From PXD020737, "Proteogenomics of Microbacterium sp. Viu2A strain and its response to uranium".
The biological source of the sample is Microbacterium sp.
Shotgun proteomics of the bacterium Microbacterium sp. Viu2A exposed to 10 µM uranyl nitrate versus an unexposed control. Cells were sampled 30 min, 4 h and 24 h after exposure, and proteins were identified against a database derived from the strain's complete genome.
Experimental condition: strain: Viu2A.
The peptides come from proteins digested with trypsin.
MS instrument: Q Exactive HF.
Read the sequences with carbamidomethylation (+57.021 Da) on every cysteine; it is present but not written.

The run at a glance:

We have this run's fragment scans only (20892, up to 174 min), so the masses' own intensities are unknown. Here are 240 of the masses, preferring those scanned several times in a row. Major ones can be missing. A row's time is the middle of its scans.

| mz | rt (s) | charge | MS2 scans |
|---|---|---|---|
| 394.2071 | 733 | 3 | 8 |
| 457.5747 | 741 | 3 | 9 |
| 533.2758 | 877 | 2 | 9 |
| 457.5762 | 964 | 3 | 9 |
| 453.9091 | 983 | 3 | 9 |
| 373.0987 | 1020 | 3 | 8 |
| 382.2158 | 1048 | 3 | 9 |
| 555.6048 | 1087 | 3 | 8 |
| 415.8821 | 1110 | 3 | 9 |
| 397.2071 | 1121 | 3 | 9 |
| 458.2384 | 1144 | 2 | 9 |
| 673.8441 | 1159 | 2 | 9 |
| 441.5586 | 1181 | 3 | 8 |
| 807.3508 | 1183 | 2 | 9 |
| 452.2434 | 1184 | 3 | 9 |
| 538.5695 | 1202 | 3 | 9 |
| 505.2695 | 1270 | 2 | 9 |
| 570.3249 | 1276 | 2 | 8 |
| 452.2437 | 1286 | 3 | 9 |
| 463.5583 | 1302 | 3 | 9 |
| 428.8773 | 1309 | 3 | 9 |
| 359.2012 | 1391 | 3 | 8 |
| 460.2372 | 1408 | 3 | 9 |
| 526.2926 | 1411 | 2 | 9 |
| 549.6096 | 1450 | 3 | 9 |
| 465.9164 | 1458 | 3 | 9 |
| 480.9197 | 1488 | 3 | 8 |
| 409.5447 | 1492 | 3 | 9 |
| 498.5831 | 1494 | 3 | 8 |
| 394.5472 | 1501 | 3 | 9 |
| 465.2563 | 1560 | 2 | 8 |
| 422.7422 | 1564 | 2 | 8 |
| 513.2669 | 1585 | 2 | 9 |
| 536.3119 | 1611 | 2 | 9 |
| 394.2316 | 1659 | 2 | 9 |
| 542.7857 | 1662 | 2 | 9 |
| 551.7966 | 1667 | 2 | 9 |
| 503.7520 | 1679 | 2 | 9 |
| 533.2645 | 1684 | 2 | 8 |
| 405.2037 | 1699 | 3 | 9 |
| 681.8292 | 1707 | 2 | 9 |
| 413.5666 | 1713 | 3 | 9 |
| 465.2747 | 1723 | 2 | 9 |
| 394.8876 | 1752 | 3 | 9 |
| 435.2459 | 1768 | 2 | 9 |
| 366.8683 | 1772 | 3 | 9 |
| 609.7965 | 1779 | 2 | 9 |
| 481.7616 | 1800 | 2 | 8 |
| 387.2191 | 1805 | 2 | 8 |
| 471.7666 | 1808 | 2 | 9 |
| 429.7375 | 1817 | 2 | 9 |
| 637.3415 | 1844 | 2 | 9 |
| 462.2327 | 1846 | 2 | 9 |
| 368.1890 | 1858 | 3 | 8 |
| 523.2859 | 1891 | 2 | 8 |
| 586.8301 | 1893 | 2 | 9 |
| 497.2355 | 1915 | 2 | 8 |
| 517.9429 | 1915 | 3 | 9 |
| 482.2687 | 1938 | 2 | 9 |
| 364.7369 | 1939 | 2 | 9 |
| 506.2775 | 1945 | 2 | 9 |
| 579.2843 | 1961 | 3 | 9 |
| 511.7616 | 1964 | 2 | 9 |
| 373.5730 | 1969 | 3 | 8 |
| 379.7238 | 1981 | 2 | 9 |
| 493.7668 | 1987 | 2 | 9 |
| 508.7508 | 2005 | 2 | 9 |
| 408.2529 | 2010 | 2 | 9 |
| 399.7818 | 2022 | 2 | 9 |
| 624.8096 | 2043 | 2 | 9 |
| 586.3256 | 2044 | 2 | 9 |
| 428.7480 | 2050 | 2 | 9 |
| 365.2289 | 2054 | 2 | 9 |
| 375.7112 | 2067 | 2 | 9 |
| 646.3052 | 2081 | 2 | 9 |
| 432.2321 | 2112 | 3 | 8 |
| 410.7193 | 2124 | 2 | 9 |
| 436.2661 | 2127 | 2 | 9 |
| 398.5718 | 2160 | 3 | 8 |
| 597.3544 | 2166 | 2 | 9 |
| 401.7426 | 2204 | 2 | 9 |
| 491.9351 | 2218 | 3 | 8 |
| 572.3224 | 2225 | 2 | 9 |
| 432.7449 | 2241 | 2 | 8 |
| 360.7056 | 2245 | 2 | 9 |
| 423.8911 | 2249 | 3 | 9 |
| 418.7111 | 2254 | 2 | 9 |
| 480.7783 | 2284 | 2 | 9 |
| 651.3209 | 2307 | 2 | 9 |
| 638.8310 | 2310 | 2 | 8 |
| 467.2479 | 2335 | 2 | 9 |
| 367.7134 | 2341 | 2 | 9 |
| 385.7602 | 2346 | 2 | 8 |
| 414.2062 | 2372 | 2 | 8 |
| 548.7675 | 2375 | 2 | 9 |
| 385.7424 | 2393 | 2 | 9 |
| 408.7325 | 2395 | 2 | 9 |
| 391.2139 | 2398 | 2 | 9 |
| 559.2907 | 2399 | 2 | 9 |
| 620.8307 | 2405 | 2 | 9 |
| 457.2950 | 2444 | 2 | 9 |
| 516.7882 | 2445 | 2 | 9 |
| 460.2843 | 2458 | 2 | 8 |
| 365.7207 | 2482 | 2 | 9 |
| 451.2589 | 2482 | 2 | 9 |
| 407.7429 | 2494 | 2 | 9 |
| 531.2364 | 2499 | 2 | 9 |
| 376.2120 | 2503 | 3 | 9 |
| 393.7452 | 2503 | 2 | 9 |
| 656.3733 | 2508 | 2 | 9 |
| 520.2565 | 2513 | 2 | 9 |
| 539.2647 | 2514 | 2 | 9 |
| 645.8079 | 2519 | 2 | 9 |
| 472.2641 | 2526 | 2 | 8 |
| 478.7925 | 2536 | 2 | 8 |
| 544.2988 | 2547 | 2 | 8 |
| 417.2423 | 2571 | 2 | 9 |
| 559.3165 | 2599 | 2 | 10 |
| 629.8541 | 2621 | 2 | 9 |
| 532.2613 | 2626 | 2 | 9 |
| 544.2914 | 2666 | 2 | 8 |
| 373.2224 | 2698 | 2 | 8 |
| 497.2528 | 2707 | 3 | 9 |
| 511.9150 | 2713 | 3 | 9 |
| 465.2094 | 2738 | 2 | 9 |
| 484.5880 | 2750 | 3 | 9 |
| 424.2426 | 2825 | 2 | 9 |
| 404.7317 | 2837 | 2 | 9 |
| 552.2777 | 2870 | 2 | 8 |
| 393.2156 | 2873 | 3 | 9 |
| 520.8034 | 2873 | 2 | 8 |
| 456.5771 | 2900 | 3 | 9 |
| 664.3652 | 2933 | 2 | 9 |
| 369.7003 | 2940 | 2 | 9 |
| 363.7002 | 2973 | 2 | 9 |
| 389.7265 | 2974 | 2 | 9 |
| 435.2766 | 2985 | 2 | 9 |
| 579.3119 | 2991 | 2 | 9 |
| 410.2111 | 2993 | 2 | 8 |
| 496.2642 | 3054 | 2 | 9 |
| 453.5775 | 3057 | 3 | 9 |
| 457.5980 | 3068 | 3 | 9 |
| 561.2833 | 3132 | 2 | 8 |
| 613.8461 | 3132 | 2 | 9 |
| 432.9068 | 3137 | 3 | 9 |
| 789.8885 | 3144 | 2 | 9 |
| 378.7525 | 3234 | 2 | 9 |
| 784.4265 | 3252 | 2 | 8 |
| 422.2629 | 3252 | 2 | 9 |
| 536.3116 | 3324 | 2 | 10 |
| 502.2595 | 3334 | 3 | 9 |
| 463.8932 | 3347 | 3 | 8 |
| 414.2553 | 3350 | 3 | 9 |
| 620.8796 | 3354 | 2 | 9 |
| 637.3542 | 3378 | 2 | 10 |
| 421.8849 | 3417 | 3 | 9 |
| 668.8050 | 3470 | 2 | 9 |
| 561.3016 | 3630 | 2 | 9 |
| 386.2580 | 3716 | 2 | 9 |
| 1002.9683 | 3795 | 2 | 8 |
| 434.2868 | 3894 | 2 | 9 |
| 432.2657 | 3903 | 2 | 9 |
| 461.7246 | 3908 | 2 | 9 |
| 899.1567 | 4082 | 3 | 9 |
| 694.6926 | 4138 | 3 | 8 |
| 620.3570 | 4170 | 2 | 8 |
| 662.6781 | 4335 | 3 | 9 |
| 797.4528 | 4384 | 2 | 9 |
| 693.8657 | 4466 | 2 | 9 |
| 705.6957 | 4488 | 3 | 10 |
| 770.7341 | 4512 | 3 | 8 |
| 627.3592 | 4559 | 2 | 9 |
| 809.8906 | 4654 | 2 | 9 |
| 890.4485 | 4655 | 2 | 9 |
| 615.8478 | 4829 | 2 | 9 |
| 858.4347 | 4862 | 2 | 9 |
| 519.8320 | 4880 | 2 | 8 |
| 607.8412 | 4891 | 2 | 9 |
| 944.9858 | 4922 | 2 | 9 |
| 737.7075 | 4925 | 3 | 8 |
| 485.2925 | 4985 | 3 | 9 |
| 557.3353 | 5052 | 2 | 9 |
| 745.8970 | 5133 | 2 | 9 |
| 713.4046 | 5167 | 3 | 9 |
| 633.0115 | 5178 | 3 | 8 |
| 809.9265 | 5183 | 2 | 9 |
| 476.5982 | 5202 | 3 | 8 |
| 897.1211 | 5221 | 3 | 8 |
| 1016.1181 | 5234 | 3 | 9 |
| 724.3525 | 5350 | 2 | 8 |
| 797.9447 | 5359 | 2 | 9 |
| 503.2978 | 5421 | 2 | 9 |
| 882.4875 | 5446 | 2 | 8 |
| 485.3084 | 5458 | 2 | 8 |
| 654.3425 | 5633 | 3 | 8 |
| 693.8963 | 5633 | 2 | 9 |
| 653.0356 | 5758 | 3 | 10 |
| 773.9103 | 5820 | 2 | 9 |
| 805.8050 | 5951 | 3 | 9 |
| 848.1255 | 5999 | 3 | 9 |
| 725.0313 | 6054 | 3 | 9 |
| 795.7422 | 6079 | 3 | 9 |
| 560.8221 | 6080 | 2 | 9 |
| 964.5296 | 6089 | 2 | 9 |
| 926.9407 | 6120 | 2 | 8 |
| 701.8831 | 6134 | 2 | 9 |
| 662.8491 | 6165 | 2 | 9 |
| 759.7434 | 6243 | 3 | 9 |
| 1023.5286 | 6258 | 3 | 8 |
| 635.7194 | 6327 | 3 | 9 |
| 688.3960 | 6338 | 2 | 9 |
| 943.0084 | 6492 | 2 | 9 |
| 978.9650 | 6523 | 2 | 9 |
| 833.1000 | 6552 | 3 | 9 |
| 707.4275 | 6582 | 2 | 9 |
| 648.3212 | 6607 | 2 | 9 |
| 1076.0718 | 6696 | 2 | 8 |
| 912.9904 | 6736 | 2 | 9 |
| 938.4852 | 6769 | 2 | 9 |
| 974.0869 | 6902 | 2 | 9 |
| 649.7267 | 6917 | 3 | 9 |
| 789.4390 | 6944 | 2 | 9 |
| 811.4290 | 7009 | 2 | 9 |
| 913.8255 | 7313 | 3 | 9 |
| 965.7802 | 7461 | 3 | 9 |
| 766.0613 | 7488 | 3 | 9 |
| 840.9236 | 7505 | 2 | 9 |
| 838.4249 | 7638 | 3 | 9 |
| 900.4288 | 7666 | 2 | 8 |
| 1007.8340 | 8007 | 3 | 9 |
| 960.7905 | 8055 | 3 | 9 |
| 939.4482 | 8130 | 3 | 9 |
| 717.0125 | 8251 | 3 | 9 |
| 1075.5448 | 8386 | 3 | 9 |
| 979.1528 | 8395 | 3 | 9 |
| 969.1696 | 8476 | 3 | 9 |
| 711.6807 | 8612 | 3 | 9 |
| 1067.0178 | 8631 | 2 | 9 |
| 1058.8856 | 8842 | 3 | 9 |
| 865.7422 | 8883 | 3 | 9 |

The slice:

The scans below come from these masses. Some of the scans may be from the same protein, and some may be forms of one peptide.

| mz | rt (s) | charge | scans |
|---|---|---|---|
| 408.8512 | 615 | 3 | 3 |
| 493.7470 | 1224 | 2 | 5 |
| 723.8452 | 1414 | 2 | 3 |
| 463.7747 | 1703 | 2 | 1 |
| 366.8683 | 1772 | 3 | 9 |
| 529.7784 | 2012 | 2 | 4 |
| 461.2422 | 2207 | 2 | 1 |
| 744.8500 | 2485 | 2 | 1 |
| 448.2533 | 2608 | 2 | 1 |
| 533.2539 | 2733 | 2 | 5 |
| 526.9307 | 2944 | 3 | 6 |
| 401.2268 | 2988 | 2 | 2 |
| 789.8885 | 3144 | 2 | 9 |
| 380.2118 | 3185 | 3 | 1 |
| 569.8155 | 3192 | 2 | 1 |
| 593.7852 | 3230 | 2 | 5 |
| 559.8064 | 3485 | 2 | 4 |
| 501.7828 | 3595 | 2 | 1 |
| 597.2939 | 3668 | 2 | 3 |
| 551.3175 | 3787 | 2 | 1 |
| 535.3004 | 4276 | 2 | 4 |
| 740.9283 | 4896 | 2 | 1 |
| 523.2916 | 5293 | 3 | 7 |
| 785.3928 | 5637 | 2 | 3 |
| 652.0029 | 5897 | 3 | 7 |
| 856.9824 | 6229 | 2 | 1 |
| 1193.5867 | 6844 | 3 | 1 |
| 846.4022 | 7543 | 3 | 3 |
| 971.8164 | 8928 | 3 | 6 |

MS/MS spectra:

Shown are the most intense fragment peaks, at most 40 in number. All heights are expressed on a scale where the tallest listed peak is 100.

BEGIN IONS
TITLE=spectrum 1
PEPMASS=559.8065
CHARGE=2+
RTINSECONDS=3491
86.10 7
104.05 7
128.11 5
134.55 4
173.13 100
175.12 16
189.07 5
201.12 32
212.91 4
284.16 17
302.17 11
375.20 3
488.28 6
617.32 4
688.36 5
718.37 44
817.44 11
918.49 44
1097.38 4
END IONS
Marked peaks: {"173.13": "a_2", "918.49": "y_8", "718.37": "y_6", "201.12": "b_2", "284.16": "b_3-H2O", "175.12": "y_1", "302.17": "b_3", "817.44": "y_7", "86.10": "imm L/I", "488.28": "y_4", "617.32": "y_5", "375.20": "y_3"}
Best match: SITVTELAER, 99%
Source protein: Rhodanese-like domain-containing protein (NMQ05_03655, A0ACD4B827, Microbacterium maritypicum)

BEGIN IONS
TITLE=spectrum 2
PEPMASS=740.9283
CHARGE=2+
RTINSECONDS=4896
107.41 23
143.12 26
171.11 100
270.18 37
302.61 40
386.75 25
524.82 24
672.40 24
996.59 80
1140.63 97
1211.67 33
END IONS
Marked peaks: {"171.11": "b_2", "1140.63": "y_11", "996.59": "y_9", "270.18": "b_3", "1211.67": "y_12", "143.12": "a_2", "672.40": "y_6"}
Best match: VAVASGPNLALEIAR, 90%
Source protein: Glycerol-3-phosphate dehydrogenase [NAD(P)+] (gpsA, A0AAJ5SL08, Microbacterium maritypicum)

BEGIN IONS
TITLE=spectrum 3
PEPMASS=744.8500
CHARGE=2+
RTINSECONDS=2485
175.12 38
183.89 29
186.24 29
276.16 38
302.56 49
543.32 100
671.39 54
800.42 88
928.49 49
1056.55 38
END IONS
Marked peaks: {"543.32": "y_5", "800.42": "y_7", "671.39": "y_6", "928.49": "y_8", "276.16": "y_2", "1056.55": "y_9", "175.12": "y_1"}
Best match: [+42.0106]-STSDQQEQGPLTR, 99%
Source protein: Uncharacterized protein (F6W70_09800, A0AAD4A032, Microbacterium maritypicum)

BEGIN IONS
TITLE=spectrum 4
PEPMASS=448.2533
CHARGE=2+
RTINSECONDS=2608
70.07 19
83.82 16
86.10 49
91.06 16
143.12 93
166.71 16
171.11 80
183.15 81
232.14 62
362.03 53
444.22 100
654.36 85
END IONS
Marked peaks: {"444.22": "y_4", "143.12": "a_2", "654.36": "y_6", "171.11": "b_2", "232.14": "y_2", "86.10": "imm L/I", "70.07": "imm P"}
Best match: GIAPLPDGR, 99%
Source protein: Amidohydrolase family protein (F6W70_07970, A0AAD3X5D4, Microbacterium maritypicum)

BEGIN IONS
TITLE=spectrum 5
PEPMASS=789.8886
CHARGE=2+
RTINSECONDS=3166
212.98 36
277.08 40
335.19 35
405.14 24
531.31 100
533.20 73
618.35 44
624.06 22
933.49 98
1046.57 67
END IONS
Marked peaks: {"531.31": "y_5", "933.49": "y_9", "533.20": "b_4", "1046.57": "y_10", "618.35": "y_6", "277.08": "b_2", "335.19": "y_3", "405.14": "b_3"}
Best match: M[+15.9949]EQQIDSLSPVTSK, 99%
Source protein: Polyribonucleotide nucleotidyltransferase (pnp, A0A4Y4B6L8, Microbacterium maritypicum)

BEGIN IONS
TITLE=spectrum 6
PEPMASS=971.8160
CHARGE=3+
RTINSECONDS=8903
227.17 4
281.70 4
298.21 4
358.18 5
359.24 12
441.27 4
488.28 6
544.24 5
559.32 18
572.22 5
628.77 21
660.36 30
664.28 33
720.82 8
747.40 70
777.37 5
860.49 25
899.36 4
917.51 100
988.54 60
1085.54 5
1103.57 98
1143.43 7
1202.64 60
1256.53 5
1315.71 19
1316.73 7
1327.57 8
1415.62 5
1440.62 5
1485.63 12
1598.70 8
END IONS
Marked peaks: none made
Best match: not identified

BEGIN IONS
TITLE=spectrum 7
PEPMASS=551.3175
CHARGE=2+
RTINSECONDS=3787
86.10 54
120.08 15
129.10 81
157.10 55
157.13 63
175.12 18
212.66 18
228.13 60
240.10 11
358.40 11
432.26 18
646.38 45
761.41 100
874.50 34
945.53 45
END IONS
Marked peaks: {"761.41": "y_7", "129.10": "a_2", "228.13": "b_3", "157.10": "b_2", "86.10": "imm L/I", "646.38": "y_6", "945.53": "y_9", "874.50": "y_8", "432.26": "y_4", "175.12": "y_1"}
Best match: GVAIDTITGVR, 99%
Source protein: Amidohydrolase family protein (F6W70_07970, A0AAD3X5D4, Microbacterium maritypicum)

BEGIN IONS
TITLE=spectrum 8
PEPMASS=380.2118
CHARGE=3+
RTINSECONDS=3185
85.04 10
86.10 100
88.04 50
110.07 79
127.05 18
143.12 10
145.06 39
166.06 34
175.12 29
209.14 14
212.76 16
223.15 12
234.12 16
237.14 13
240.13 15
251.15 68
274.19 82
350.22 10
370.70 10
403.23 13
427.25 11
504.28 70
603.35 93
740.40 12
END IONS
Marked peaks: {"86.10": "imm L/I", "603.35": "y_5", "274.19": "y_2", "110.07": "imm H", "504.28": "y_4", "251.15": "internal-LH", "88.04": "a_1", "145.06": "a_2", "175.12": "y_1", "209.14": "internal-HV-CO", "237.14": "internal-HV", "403.23": "y_3", "740.40": "y_6", "223.15": "internal-LH-CO", "427.25": "y_7++", "350.22": "internal-LHV", "370.70": "y_6++"}
Best match: DGLLHVTEVR, 99%
Source protein: Polyribonucleotide nucleotidyltransferase (pnp, A0A4Y4B6L8, Microbacterium maritypicum)

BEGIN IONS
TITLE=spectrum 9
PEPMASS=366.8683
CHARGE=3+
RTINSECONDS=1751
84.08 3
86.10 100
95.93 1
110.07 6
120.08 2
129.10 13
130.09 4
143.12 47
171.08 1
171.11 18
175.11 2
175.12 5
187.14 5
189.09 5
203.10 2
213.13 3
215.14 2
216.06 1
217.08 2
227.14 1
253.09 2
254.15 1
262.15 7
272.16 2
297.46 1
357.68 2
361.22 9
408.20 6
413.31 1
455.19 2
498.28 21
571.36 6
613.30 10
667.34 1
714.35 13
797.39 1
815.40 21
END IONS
Marked peaks: {"86.10": "imm L/I", "143.12": "a_2", "815.40": "y_7", "498.28": "y_4", "171.11": "b_2", "714.35": "y_6", "613.30": "y_5", "361.22": "y_3", "262.15": "y_2", "408.20": "y_7++", "110.07": "imm H", "189.09": "internal-TD-CO", "175.12": "y_1", "187.14": "internal-IT-CO", "357.68": "y_6++", "215.14": "internal-IT", "217.08": "internal-TD", "455.19": "internal-TTDH", "203.10": "internal-TT", "272.16": "internal-GIT", "253.09": "internal-DH", "254.15": "internal-GIT-H2O", "797.39": "y_7-H2O"}
Best match: LGITTDHVSR, 99%
Source protein: 30S ribosomal protein S3 (rpsC, A0ACD4B4N2, Microbacterium maritypicum)

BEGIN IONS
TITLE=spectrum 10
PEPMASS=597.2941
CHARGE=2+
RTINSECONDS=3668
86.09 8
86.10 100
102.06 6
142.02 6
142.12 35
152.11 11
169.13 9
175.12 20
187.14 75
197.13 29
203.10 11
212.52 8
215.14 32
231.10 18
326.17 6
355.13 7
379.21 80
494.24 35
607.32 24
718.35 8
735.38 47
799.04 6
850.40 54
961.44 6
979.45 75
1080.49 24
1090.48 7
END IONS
Marked peaks: {"86.10": "imm L/I", "379.21": "y_3", "979.45": "y_8", "187.14": "a_2", "850.40": "y_7", "735.38": "y_6", "494.24": "y_4", "215.14": "b_2", "197.13": "b_2-H2O", "1080.49": "y_9", "607.32": "y_5", "175.12": "y_1", "231.10": "internal-TE", "203.10": "internal-TE-CO", "718.35": "y_6-NH3", "102.06": "imm E", "961.44": "y_8-H2O", "326.17": "b_3-H2O"}
Best match: LTEDQLDGFR, 99%
Source protein: Pyruvate dehydrogenase (Acetyl-transferring), homodimeric type (aceE, A0ACD4BAR4, Microbacterium maritypicum)

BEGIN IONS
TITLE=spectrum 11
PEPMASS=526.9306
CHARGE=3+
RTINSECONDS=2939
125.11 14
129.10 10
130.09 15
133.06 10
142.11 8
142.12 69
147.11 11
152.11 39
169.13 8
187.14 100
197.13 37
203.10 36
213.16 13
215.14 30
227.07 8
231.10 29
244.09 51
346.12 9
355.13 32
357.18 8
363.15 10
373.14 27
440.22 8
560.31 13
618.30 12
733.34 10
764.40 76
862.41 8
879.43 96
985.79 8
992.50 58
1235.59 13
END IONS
Against scan 10, the neutral mass is about 385.20 Da heavier. The peaks in common include that scan's b_2. Moved by the same mass: that scan's y_1 to 560.31 (y_4 here), y_3 to 764.40 (y_6 here), y_4 to 879.43 (y_7 here), y_5 to 992.50 (y_8 here), y_7 to 1235.59 (y_10 here).
Marked peaks: {"187.14": "a_2", "879.43": "y_7", "764.40": "y_6", "992.50": "y_8", "244.09": "internal-DQ", "197.13": "b_2-H2O", "203.10": "internal-TE-CO", "355.13": "internal-EDQ-H2O", "215.14": "b_2", "231.10": "internal-TE", "373.14": "internal-EDQ", "130.09": "y_1-NH3", "560.31": "y_4", "1235.59": "y_10", "618.30": "y_10++", "147.11": "y_1", "129.10": "y_1-H2O", "733.34": "y_12++", "346.12": "internal-TED", "357.18": "internal-DQL", "862.41": "y_7-NH3", "440.22": "y_7++"}
Best match: LTEDQLDGFRQEK, 99%
Source protein: Pyruvate dehydrogenase (Acetyl-transferring), homodimeric type (aceE, A0ACD4BAR4, Microbacterium maritypicum)

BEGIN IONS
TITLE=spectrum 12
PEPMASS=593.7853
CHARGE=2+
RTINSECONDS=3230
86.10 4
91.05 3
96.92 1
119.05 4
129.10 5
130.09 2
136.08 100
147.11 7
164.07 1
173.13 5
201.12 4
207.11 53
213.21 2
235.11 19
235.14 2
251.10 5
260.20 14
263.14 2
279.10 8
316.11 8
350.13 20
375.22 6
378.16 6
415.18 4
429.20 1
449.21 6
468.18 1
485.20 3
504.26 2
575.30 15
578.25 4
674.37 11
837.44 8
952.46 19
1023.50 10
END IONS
Marked peaks: {"136.08": "imm Y", "207.11": "a_2", "350.13": "b_3", "952.46": "y_8", "235.11": "b_2", "575.30": "y_5", "260.20": "y_2", "674.37": "y_6", "1023.50": "y_9", "316.11": "internal-AED", "279.10": "internal-DY", "837.44": "y_7", "147.11": "y_1", "449.21": "internal-ADYV", "375.22": "y_3", "378.16": "internal-DYV", "129.10": "y_1-H2O", "251.10": "internal-DY-CO", "415.18": "internal-VAED", "86.10": "imm L/I", "263.14": "internal-YV", "504.26": "y_4", "235.14": "internal-YV-CO", "130.09": "y_1-NH3", "429.20": "internal-AEDI"}
Best match: YADYVAEDIK, 99%
Source protein: 30S ribosomal protein S3 (rpsC, A0ACD4B4N2, Microbacterium maritypicum)

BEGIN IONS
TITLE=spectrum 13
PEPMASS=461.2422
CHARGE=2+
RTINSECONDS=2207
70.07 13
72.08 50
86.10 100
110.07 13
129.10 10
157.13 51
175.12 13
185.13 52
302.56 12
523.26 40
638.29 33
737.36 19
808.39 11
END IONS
Marked peaks: {"86.10": "imm L/I", "185.13": "b_2", "157.13": "a_2", "72.08": "imm V", "523.26": "y_5", "638.29": "y_6", "737.36": "y_7", "175.12": "y_1", "808.39": "y_8"}
Best match: LAVDYGAGR, 99%
Source protein: Prephenate dehydrogenase (F6W70_10685, A0AAD3X5V1, Microbacterium maritypicum)

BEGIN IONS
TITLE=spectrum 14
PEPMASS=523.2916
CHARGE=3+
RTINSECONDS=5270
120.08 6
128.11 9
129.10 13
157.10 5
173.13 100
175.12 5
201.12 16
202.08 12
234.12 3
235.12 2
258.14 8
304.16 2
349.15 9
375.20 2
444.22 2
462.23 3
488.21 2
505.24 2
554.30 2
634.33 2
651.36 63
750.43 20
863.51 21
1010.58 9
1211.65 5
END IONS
Marked peaks: {"173.13": "a_2", "651.36": "y_5", "863.51": "y_7", "750.43": "y_6", "201.12": "b_2", "129.10": "internal-GV-CO", "202.08": "internal-SN", "1010.58": "y_8", "349.15": "internal-SNF", "258.14": "b_3", "120.08": "imm F", "157.10": "internal-GV", "175.12": "y_1", "1211.65": "y_10", "462.23": "internal-SNFL", "375.20": "internal-NFL", "634.33": "y_5-NH3", "235.12": "internal-PH", "304.16": "y_2"}
Best match: SIGVSNFLVPHLER, 99%
Source protein: 2,5-diketo-D-gluconic acid reductase (MLI01_06650, A0A4Y4B5M7, Microbacterium maritypicum)

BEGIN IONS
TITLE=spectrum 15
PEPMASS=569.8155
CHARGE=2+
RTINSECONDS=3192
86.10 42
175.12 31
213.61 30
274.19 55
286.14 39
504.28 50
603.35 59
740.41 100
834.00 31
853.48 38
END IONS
The same neutral mass as scan 8, at another charge and at about the same time. Recurring here: that scan's y_1, y_2, y_4, y_5 and y_6.
Marked peaks: {"740.41": "y_6", "603.35": "y_5", "274.19": "y_2", "504.28": "y_4", "86.10": "imm L/I", "286.14": "b_3", "853.48": "y_7", "175.12": "y_1"}
Best match: DGLLHVTEVR, 99%
Source protein: Polyribonucleotide nucleotidyltransferase (pnp, A0A4Y4B6L8, Microbacterium maritypicum)

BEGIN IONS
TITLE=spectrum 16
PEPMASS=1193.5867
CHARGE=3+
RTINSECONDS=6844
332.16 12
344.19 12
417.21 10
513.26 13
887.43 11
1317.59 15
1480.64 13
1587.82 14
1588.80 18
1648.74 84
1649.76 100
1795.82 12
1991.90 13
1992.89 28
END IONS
Marked peaks: {"1648.74": "y_14", "1992.89": "y_17 isotope", "1317.59": "y_11", "1587.82": "b_16", "1991.90": "y_17", "1480.64": "y_12", "513.26": "b_5", "1795.82": "y_15", "344.19": "internal-PVF", "887.43": "y_7"}
Best match: AQAELAATASKEPGVYPVFPAYSDEVYSFVSER, 60%; alternatively none of these, 40%
Source protein: Polyribonucleotide nucleotidyltransferase (pnp, A0A4Y4B6L8, Microbacterium maritypicum), if the peptide is right

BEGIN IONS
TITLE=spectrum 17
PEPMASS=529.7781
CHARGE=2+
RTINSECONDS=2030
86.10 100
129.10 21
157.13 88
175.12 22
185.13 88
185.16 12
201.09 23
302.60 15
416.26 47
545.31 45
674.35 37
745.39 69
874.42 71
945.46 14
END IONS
Marked peaks: {"86.10": "imm L/I", "157.13": "a_2", "185.13": "b_2", "874.42": "y_8", "745.39": "y_7", "416.26": "y_4", "545.31": "y_5", "674.35": "y_6", "201.09": "internal-AE", "175.12": "y_1", "945.46": "y_9"}
Best match: LAEAEEGALR, 99%
Source protein: Prephenate dehydrogenase (F6W70_10685, A0AAD3X5V1, Microbacterium maritypicum)

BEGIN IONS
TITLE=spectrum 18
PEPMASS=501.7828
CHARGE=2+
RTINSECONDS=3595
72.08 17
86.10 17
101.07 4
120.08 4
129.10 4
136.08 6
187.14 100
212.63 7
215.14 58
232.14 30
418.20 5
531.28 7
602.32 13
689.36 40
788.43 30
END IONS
Marked peaks: {"187.14": "a_2", "215.14": "b_2", "689.36": "y_7", "788.43": "y_8", "232.14": "y_2", "86.10": "imm L/I", "72.08": "imm V", "602.32": "y_6", "531.28": "y_5", "418.20": "y_4"}
Best match: TLVSALADGR, 99%
Source protein: RNA-binding protein (NMQ05_09680, A0ACD4B1L2, Microbacterium maritypicum)

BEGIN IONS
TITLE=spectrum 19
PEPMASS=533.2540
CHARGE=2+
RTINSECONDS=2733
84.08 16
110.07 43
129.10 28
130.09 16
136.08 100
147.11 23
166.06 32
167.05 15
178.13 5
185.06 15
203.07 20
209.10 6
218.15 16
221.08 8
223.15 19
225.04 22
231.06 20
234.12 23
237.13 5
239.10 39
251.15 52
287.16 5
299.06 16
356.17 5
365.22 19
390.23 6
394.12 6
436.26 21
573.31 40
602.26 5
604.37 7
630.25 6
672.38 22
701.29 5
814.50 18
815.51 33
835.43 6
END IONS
Marked peaks: {"136.08": "imm Y", "110.07": "imm H", "573.31": "y_5", "129.10": "y_1-H2O", "147.11": "y_1", "672.38": "y_6", "436.26": "y_4", "203.07": "a_2", "231.06": "b_2", "365.22": "y_3", "130.09": "y_1-NH3", "84.08": "imm K-NH3", "218.15": "y_2", "394.12": "b_3", "209.10": "internal-HA", "630.25": "b_5", "701.29": "b_6", "356.17": "internal-HAF", "602.26": "a_5", "287.16": "y_5++", "237.13": "internal-VH"}
Best match: DDYVHAFAK, 99%
Source protein: 2,5-diketo-D-gluconic acid reductase (MLI01_06650, A0A4Y4B5M7, Microbacterium maritypicum)

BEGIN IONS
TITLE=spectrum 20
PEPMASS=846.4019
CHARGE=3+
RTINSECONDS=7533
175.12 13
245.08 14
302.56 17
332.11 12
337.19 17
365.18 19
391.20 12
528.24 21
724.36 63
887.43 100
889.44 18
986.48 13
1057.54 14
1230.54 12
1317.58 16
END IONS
Marked peaks: {"887.43": "y_7", "724.36": "y_6", "528.24": "b_5-H2O", "365.18": "b_4-H2O", "889.44": "b_8", "1317.58": "y_11", "245.08": "internal-DE", "1057.54": "b_10", "986.48": "b_9", "175.12": "y_1", "391.20": "y_3", "332.11": "internal-SDE"}
Best match: EPGVYPVFPAYSDEVYSFVSER, 90%
Source protein: Polyribonucleotide nucleotidyltransferase (pnp, A0A4Y4B6L8, Microbacterium maritypicum)

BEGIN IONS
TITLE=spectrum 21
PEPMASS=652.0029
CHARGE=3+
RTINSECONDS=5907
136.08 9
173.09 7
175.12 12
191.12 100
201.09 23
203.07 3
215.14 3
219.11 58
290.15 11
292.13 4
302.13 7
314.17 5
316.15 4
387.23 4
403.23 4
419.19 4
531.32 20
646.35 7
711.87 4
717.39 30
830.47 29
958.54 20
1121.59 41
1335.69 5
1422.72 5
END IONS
Marked peaks: {"191.12": "a_2", "219.11": "b_2", "1121.59": "y_9", "717.39": "y_6", "830.47": "y_7", "201.09": "internal-AE", "958.54": "y_8", "531.32": "y_4", "175.12": "y_1", "290.15": "b_3", "136.08": "imm Y", "302.13": "internal-SDV", "173.09": "internal-AE-CO", "646.35": "y_5", "1422.72": "y_12", "1335.69": "y_11", "314.17": "internal-AEL", "403.23": "y_3", "292.13": "internal-YQ", "711.87": "y_12++", "419.19": "b_4", "316.15": "internal-LSD", "203.07": "internal-SD"}
Best match: AFAELSDVYQIADKVER, 99%
Source protein: Polyribonucleotide nucleotidyltransferase (pnp, A0A4Y4B6L8, Microbacterium maritypicum)

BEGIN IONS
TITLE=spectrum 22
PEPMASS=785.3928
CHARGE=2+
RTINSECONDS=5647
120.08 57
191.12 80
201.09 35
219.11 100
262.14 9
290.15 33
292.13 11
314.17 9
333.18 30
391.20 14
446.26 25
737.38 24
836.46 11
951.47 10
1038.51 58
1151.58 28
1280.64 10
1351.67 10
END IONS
Compared with scan 21, the neutral mass is about 384.22 Da lighter. The peaks in common include that scan's b_2 and b_3. Shifted by that mass: scan 21's y_5 to 262.14 (y_2 here), y_6 to 333.18 (y_3 here), y_7 to 446.26 (y_4 here), y_9 to 737.38 (y_6 here), y_11 to 951.47 (y_8 here).
Marked peaks: {"219.11": "b_2", "191.12": "a_2", "1038.51": "y_9", "120.08": "imm F", "201.09": "internal-AE", "290.15": "b_3", "333.18": "y_3", "1151.58": "y_10", "446.26": "y_4", "737.38": "y_6", "391.20": "internal-VYQ", "292.13": "internal-YQ", "836.46": "y_7", "1280.64": "y_11", "951.47": "y_8", "1351.67": "y_12", "262.14": "y_2", "314.17": "internal-AEL"}
Best match: AFAELSDVYQIADK, 99%
Source protein: Polyribonucleotide nucleotidyltransferase (pnp, A0A4Y4B6L8, Microbacterium maritypicum)

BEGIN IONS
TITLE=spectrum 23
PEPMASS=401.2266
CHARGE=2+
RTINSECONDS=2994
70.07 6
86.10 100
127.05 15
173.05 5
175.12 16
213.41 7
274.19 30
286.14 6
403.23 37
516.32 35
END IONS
Marked peaks: {"86.10": "imm L/I", "403.23": "y_3", "516.32": "y_4", "274.19": "y_2", "175.12": "y_1", "286.14": "b_3", "173.05": "b_2"}
Best match: GDLLEVR, 99%
Source protein: RNA-binding protein (NMQ05_09680, A0ACD4B1L2, Microbacterium maritypicum)

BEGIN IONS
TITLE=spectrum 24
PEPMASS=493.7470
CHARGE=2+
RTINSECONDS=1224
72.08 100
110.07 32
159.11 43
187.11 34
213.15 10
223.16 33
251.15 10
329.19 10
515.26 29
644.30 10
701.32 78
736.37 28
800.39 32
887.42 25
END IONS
Marked peaks: {"72.08": "imm V", "701.32": "y_7", "159.11": "a_2", "187.11": "b_2", "800.39": "y_8", "515.26": "y_5", "887.42": "y_9", "329.19": "y_3", "644.30": "y_6"}
Best match: VSVGEGEGPR, 99%
Source protein: Pyruvate dehydrogenase (Acetyl-transferring), homodimeric type (aceE, A0ACD4BAR4, Microbacterium maritypicum)

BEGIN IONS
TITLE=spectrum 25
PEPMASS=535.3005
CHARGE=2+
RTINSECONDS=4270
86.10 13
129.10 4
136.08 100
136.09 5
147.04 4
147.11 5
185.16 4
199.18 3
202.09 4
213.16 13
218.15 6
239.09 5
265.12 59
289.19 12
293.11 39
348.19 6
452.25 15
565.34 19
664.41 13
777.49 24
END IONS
Marked peaks: {"136.08": "imm Y", "265.12": "a_2", "293.11": "b_2", "777.49": "y_7", "565.34": "y_5", "452.25": "y_4", "86.10": "imm L/I", "664.41": "y_6", "213.16": "internal-LV", "289.19": "y_3", "348.19": "internal-IYA", "218.15": "y_2", "147.11": "y_1", "129.10": "y_1-H2O", "185.16": "internal-LV-CO"}
Best match: YELVIYAAK, 99%
Source protein: DNA-directed RNA polymerase subunit omega (rpoZ, A0A4Y4BA48, Microbacterium maritypicum)

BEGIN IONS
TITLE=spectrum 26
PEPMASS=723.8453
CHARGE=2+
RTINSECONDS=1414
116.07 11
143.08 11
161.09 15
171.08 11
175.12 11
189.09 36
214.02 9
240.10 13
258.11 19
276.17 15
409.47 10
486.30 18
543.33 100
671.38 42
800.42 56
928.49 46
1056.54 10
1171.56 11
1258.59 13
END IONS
Against scan 3, the neutral mass is about 42.01 Da lighter. Recurring here: scan 3's y_1, y_2, y_5, y_6, y_7, y_8 and y_9.
Marked peaks: {"543.33": "y_5", "800.42": "y_7", "928.49": "y_8", "671.38": "y_6", "189.09": "b_2", "258.11": "b_3-H2O", "486.30": "y_4", "161.09": "a_2", "276.17": "y_2", "1258.59": "y_11", "175.12": "y_1", "171.08": "b_2-H2O", "1171.56": "y_10", "1056.54": "y_9"}
Best match: STSDQQEQGPLTR, 99%
Source protein: Uncharacterized protein (F6W70_09800, A0AAD4A032, Microbacterium maritypicum)

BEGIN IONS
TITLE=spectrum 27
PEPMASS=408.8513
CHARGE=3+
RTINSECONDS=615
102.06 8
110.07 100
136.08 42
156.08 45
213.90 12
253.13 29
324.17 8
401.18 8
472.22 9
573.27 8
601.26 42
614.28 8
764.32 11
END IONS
Marked peaks: {"110.07": "imm H", "156.08": "y_1", "136.08": "imm Y", "601.26": "b_5", "253.13": "y_2", "764.32": "b_6", "472.22": "b_4", "324.17": "y_3", "573.27": "a_5", "102.06": "imm E", "401.18": "b_3"}
Best match: RDEAEYHAPH, 99%
Source protein: Siderophore-interacting protein (F6W70_13105, A0AAD3X1A4, Microbacterium maritypicum)

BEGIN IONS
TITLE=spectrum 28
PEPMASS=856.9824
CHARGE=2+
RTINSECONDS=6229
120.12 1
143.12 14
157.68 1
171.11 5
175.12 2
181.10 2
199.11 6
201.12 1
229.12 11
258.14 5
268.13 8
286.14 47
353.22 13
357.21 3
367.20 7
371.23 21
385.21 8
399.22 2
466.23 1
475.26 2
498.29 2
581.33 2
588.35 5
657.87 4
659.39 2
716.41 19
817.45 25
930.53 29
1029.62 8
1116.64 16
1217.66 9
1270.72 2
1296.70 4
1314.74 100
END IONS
Marked peaks: {"1314.74": "y_13", "286.14": "b_3", "930.53": "y_9", "817.45": "y_8", "371.23": "a_4", "716.41": "y_7", "1116.64": "y_11", "143.12": "internal-GI-CO", "229.12": "b_2", "1217.66": "y_12", "268.13": "b_3-H2O", "1029.62": "y_10", "385.21": "internal-PTSV", "199.11": "internal-PT", "258.14": "a_3", "171.11": "internal-GI", "588.35": "y_5", "657.87": "y_13++", "475.26": "y_4", "659.39": "y_6", "498.29": "internal-PTSVL", "399.22": "b_4", "181.10": "internal-PT-H2O", "175.12": "y_1", "201.12": "a_2"}
Best match: LDGIPTSVLTGALTQAR, 99%
Source protein: Polyribonucleotide nucleotidyltransferase (pnp, A0A4Y4B6L8, Microbacterium maritypicum)

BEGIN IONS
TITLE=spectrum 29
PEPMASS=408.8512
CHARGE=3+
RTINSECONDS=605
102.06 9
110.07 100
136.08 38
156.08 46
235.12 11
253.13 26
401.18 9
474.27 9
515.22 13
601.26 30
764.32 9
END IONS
Same precursor as scan 27 and at about the same time. Shared peaks include that scan's b_3, b_5, b_6, y_1 and y_2.
Marked peaks: {"110.07": "imm H", "156.08": "y_1", "136.08": "imm Y", "601.26": "b_5", "253.13": "y_2", "235.12": "y_2-H2O", "401.18": "b_3", "102.06": "imm E", "764.32": "b_6"}
Best match: RDEAEYHAPH, 99%
Source protein: Siderophore-interacting protein (F6W70_13105, A0AAD3X1A4, Microbacterium maritypicum)

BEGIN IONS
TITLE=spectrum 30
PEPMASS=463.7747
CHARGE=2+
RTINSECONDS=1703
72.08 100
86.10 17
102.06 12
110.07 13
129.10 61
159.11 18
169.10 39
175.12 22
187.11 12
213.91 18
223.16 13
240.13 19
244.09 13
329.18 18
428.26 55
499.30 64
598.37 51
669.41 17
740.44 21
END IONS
Marked peaks: {"72.08": "imm V", "499.30": "y_5", "428.26": "y_4", "598.37": "y_6", "169.10": "b_2-H2O", "175.12": "y_1", "740.44": "y_8", "240.13": "b_3-H2O", "329.18": "b_4", "159.11": "a_2", "669.41": "y_7", "187.11": "b_2"}
Best match: VSAAVAPGVR, 99%
Source protein: 3-dehydroquinate synthase (aroB, A0AAD3ZZV6, Microbacterium maritypicum)

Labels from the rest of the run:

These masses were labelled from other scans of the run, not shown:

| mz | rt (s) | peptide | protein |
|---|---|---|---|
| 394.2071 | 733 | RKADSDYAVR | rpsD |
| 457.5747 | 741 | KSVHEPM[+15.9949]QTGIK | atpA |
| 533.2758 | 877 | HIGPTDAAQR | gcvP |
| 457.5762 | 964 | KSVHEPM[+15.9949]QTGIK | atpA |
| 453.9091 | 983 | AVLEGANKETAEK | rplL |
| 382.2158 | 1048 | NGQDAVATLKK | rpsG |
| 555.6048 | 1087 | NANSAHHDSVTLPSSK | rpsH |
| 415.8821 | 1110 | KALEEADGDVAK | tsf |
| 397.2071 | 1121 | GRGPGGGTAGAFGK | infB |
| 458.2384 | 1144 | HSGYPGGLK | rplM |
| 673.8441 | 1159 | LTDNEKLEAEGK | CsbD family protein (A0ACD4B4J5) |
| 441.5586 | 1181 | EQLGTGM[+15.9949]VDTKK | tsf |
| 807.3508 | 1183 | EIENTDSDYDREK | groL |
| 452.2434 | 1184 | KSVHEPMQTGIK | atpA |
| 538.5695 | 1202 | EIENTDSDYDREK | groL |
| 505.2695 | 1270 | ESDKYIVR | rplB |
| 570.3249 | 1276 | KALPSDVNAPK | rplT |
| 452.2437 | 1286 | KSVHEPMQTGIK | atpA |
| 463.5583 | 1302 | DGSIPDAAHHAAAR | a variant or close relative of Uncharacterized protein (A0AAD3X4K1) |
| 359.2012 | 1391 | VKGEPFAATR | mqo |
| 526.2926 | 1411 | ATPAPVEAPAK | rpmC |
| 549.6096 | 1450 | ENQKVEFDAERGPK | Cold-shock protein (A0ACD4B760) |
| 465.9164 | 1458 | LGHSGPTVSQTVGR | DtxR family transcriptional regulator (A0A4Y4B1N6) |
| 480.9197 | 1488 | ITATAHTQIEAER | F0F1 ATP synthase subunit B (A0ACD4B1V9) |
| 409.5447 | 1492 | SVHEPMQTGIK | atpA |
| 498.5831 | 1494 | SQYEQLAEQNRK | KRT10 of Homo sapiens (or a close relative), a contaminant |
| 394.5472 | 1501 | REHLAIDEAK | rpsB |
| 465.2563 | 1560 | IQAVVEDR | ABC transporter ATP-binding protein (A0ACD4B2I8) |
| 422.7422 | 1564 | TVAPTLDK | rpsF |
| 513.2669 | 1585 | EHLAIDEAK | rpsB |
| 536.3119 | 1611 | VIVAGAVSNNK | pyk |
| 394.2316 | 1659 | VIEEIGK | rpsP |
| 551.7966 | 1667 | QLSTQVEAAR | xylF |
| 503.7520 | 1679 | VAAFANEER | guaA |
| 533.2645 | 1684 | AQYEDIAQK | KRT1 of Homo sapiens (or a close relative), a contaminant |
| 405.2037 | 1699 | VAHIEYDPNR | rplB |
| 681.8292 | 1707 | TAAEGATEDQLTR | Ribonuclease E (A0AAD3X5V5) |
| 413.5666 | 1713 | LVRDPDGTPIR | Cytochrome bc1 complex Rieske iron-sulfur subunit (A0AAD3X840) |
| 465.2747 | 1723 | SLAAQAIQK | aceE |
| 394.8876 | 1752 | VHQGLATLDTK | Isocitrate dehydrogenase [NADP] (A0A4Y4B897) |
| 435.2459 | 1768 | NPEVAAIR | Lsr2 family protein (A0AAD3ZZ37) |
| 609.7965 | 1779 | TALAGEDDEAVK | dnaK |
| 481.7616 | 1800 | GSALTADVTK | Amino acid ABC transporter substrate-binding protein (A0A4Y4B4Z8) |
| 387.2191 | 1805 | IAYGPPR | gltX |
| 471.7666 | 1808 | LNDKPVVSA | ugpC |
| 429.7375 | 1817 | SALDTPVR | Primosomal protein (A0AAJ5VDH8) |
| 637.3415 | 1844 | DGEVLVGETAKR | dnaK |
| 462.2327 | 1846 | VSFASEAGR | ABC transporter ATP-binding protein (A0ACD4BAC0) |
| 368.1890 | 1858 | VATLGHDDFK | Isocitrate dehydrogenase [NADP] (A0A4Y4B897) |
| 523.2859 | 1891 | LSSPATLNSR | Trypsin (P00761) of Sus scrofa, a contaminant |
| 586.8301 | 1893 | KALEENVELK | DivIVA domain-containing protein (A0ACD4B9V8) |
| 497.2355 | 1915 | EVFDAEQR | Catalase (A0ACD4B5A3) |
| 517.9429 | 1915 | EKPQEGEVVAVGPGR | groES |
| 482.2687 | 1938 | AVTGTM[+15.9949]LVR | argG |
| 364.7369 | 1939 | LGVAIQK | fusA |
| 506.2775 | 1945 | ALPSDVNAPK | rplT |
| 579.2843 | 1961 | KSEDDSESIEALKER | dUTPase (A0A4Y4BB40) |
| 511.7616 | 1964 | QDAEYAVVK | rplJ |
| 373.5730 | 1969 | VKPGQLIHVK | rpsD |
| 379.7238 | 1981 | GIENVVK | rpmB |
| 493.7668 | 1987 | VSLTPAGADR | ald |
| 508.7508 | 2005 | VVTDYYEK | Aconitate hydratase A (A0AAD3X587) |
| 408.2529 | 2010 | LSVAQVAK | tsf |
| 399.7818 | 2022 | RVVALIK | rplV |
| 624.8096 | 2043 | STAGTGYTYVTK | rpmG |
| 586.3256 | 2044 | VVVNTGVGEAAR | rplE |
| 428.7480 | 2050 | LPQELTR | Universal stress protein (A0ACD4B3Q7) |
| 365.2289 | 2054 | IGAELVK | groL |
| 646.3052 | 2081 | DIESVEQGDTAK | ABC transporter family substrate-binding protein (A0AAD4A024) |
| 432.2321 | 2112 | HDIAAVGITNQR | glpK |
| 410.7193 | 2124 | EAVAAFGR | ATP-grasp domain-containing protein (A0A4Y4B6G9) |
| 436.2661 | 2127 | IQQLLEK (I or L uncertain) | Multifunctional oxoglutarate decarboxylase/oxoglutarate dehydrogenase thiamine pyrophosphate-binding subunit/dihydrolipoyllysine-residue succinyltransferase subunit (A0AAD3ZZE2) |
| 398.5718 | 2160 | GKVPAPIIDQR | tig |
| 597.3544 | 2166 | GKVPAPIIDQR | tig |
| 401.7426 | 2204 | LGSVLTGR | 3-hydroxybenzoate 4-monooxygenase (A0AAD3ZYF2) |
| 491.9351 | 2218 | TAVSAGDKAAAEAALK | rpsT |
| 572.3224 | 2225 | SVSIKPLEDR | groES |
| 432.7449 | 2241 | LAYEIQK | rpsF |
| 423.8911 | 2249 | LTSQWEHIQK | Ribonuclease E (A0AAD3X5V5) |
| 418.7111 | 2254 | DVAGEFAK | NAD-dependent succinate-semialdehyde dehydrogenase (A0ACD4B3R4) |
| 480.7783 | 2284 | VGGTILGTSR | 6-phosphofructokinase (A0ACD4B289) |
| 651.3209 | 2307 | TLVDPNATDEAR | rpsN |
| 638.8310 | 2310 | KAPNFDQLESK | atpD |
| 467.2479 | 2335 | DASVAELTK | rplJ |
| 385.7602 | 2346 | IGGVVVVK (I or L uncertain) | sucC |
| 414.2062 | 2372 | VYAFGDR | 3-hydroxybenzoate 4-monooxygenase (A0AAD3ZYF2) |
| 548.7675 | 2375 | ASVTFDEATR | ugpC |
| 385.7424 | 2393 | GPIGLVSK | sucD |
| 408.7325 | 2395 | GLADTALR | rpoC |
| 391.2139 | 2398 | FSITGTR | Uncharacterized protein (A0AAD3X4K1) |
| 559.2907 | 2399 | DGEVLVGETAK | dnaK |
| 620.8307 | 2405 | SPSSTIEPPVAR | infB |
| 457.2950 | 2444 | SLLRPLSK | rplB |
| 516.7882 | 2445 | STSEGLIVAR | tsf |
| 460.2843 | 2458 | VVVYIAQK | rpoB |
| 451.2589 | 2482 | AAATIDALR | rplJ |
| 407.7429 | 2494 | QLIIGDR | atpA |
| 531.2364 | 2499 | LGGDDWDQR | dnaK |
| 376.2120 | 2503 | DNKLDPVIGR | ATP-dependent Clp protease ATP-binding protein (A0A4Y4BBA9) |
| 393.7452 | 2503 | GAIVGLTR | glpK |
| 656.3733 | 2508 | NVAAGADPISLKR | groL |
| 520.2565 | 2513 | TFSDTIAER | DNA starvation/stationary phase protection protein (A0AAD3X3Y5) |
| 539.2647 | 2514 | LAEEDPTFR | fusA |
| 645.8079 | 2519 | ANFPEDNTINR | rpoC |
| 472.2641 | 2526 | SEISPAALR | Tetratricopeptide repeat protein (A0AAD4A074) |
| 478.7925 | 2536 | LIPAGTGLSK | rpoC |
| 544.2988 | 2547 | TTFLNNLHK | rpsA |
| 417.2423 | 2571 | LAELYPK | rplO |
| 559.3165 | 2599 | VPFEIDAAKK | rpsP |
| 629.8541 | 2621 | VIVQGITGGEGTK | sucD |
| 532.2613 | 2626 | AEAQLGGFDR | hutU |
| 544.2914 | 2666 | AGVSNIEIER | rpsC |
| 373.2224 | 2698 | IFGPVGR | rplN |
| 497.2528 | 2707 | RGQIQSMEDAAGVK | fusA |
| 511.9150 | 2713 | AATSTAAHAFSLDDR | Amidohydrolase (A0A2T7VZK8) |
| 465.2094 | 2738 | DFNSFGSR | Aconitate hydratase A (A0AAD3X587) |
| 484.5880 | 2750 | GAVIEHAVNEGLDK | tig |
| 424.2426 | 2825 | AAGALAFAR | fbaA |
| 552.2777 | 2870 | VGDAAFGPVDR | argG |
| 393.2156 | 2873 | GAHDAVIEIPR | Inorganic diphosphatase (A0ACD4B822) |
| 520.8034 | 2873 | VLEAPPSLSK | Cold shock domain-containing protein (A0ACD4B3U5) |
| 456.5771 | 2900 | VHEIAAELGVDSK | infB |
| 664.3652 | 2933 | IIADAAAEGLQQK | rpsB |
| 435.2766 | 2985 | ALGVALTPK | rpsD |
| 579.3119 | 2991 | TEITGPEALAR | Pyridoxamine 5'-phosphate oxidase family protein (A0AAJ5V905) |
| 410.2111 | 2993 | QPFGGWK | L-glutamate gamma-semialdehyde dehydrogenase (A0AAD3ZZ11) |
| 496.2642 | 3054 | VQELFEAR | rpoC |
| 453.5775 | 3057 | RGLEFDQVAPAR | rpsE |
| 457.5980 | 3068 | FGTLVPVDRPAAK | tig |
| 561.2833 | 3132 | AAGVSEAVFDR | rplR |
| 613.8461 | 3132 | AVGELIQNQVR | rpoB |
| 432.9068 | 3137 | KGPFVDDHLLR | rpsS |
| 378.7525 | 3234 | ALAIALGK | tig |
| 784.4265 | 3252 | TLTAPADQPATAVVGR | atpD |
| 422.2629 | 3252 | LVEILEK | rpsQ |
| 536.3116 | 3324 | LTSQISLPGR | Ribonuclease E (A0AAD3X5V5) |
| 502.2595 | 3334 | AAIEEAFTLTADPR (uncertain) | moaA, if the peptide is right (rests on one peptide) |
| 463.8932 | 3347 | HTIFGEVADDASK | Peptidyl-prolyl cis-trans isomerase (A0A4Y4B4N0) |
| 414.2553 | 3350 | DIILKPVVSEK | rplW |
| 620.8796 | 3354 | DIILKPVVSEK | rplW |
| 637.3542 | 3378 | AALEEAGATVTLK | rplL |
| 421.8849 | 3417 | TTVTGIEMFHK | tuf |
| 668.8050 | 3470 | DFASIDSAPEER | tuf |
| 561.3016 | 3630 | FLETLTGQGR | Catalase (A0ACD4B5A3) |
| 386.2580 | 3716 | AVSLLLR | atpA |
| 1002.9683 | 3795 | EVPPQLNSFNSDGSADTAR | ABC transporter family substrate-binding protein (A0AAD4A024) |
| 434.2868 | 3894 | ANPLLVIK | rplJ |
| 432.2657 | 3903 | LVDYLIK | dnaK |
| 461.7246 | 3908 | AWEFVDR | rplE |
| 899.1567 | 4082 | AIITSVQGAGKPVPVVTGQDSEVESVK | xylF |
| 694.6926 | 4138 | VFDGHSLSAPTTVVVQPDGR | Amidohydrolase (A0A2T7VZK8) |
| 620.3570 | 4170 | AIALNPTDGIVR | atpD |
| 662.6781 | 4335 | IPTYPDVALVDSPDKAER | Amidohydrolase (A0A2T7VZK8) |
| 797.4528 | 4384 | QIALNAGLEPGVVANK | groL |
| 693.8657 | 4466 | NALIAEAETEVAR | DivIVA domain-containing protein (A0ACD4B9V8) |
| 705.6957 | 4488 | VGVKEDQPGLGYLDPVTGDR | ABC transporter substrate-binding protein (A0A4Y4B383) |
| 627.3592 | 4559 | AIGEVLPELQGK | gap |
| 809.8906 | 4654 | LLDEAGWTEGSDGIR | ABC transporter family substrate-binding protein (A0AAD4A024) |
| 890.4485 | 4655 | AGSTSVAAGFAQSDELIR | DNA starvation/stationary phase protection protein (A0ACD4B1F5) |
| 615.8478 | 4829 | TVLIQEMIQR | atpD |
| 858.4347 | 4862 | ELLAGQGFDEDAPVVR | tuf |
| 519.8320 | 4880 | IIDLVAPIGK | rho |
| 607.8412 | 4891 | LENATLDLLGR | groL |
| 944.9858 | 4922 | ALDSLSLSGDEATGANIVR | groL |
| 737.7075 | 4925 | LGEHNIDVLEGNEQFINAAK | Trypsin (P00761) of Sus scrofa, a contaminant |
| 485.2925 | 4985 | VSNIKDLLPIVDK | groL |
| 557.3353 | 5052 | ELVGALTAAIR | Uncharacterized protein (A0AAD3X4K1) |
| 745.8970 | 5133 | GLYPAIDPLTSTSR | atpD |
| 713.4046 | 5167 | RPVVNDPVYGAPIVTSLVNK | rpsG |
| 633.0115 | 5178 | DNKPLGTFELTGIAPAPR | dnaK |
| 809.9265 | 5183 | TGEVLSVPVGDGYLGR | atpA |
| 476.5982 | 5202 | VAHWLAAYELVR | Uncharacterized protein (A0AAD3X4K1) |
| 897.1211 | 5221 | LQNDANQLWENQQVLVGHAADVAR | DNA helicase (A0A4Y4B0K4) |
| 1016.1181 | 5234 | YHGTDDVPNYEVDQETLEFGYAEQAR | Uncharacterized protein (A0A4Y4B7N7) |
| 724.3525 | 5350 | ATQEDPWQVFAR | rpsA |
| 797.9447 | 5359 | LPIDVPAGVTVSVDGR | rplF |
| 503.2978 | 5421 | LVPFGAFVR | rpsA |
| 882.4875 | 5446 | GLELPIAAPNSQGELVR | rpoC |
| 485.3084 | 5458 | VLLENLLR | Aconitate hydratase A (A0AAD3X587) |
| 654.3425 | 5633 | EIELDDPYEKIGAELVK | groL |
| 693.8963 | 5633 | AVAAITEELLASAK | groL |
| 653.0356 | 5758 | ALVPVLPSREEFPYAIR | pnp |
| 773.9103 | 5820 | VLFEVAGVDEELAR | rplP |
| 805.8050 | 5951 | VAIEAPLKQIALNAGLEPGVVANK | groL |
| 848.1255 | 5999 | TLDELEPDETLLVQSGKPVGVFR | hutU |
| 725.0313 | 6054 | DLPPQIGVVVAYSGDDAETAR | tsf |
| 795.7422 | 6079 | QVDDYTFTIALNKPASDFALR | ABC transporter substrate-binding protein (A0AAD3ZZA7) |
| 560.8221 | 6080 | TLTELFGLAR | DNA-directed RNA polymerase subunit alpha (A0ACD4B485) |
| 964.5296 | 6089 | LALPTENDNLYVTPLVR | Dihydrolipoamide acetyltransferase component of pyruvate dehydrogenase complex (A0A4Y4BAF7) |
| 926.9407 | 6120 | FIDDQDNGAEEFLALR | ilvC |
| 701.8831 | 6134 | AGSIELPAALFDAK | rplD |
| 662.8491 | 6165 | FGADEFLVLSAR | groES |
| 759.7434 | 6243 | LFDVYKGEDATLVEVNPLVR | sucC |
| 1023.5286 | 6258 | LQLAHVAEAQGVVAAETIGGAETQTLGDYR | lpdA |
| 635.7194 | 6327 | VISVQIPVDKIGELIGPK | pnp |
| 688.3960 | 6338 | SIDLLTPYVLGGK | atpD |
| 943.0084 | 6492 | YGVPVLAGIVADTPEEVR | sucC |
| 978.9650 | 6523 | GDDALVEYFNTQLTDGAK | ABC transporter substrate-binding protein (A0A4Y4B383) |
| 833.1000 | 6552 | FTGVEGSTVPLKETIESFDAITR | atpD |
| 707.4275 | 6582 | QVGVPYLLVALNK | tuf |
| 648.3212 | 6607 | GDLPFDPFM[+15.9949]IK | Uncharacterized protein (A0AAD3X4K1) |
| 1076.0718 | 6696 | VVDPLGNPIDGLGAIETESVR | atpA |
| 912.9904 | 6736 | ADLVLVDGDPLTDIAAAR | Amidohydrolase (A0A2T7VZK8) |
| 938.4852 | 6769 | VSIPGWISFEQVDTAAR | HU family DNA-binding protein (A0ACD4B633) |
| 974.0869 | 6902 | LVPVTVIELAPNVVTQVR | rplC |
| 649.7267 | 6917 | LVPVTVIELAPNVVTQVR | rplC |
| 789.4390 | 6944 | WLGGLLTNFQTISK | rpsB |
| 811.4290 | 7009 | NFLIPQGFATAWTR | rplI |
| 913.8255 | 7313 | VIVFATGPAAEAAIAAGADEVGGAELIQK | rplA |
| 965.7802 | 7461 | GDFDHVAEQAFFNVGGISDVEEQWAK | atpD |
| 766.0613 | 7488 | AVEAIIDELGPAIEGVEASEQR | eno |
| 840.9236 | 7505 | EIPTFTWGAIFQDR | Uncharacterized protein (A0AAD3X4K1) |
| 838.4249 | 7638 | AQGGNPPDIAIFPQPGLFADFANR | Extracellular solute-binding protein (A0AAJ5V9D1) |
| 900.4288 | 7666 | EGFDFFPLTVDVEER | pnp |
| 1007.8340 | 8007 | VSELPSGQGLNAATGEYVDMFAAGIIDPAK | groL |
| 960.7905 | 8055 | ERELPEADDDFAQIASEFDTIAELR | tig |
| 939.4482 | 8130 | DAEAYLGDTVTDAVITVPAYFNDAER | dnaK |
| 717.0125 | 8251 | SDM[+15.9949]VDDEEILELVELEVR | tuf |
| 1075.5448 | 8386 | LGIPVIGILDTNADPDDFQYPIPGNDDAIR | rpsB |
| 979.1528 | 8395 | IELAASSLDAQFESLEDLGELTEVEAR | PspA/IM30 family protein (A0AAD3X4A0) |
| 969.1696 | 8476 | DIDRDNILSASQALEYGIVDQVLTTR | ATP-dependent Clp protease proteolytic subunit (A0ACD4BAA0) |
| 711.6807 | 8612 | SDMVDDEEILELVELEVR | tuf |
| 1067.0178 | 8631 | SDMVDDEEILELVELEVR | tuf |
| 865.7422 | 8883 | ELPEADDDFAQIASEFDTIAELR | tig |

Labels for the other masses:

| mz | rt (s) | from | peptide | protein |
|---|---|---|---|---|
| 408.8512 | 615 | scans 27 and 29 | RDEAEYHAPH | Siderophore-interacting protein (A0AAD3X1A4) |
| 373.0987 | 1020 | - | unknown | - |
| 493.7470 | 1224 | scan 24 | VSVGEGEGPR | aceE |
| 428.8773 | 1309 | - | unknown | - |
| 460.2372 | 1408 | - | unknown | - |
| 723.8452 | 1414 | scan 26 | STSDQQEQGPLTR | Uncharacterized protein (A0AAD4A032) |
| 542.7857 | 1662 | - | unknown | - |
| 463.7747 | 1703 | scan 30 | VSAAVAPGVR | aroB |
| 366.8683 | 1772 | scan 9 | LGITTDHVSR | rpsC |
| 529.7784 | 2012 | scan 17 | LAEAEEGALR | Prephenate dehydrogenase (A0AAD3X5V1) |
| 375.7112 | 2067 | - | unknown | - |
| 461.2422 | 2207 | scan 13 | LAVDYGAGR | Prephenate dehydrogenase (A0AAD3X5V1) |
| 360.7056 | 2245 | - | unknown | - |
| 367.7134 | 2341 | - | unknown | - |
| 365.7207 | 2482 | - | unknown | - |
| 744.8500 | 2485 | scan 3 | [+42.0106]-STSDQQEQGPLTR | Uncharacterized protein (A0AAD4A032) |
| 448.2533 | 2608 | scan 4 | GIAPLPDGR | Amidohydrolase family protein (A0AAD3X5D4) |
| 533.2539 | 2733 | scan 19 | DDYVHAFAK | 2,5-diketo-D-gluconic acid reductase (A0A4Y4B5M7) |
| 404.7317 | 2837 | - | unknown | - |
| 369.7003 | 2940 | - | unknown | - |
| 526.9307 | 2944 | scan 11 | LTEDQLDGFRQEK | aceE |
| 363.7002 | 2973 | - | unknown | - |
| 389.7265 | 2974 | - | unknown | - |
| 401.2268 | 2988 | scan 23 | GDLLEVR | RNA-binding protein (A0ACD4B1L2) |
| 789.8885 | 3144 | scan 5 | M[+15.9949]EQQIDSLSPVTSK | pnp |
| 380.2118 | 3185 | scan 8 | DGLLHVTEVR | pnp |
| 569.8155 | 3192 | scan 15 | DGLLHVTEVR | pnp |
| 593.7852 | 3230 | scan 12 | YADYVAEDIK | rpsC |
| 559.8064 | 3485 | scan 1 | SITVTELAER | Rhodanese-like domain-containing protein (A0ACD4B827) |
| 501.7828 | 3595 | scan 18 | TLVSALADGR | RNA-binding protein (A0ACD4B1L2) |
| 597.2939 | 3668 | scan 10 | LTEDQLDGFR | aceE |
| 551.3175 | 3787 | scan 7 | GVAIDTITGVR | Amidohydrolase family protein (A0AAD3X5D4) |
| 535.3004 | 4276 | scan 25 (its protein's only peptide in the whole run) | YELVIYAAK | rpoZ (rests on one peptide) |
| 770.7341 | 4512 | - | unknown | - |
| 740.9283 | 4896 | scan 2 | VAVASGPNLALEIAR | gpsA |
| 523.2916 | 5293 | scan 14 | SIGVSNFLVPHLER | 2,5-diketo-D-gluconic acid reductase (A0A4Y4B5M7) |
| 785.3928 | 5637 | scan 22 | AFAELSDVYQIADK | pnp |
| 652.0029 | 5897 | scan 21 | AFAELSDVYQIADKVER | pnp |
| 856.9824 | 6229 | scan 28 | LDGIPTSVLTGALTQAR | pnp |
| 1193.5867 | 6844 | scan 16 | AQAELAATASKEPGVYPVFPAYSDEVYSFVSER (uncertain) | pnp, if the peptide is right |
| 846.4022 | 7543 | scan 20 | EPGVYPVFPAYSDEVYSFVSER | pnp |
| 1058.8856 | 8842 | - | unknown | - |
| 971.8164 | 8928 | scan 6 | unknown | - |

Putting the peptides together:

- Scans 4 and 7: 2 peptides of Amidohydrolase family protein (F6W70_07970, A0AAD3X5D4, Microbacterium maritypicum). These scans cover residues 5-15 and 100-108 of its 498 residues.
- Scans 5, 8, 15, 20, 21, 22 and 28: 6 peptides of Polyribonucleotide nucleotidyltransferase (pnp, A0A4Y4B6L8, Microbacterium maritypicum). These scans cover residues 264-302, 402-415, 556-572 and 692-701 of its 758 residues. Scan 16 may belong here too.
- Scans 9 and 12: 2 peptides of 30S ribosomal protein S3 (rpsC, A0ACD4B4N2, Microbacterium maritypicum). These scans cover residues 12-21 and 33-42 of its 251 residues.
- Scans 10, 11 and 24: 3 peptides of Pyruvate dehydrogenase (Acetyl-transferring), homodimeric type (aceE, A0ACD4BAR4, Microbacterium maritypicum). These scans cover residues 164-176 and 732-741 of its 908 residues.
- Scans 13 and 17: 2 peptides of Prephenate dehydrogenase (F6W70_10685, A0AAD3X5V1, Microbacterium maritypicum). These scans cover residues 59-67 and 211-220 of its 378 residues.
- Scans 14 and 19: 2 peptides of 2,5-diketo-D-gluconic acid reductase (MLI01_06650, A0A4Y4B5M7, Microbacterium maritypicum). These scans cover residues 115-123 and 135-148 of its 278 residues.
- Scans 18 and 23: 2 peptides of RNA-binding protein (NMQ05_09680, A0ACD4B1L2, Microbacterium maritypicum). These scans cover residues 30-36 and 58-67 of its 76 residues.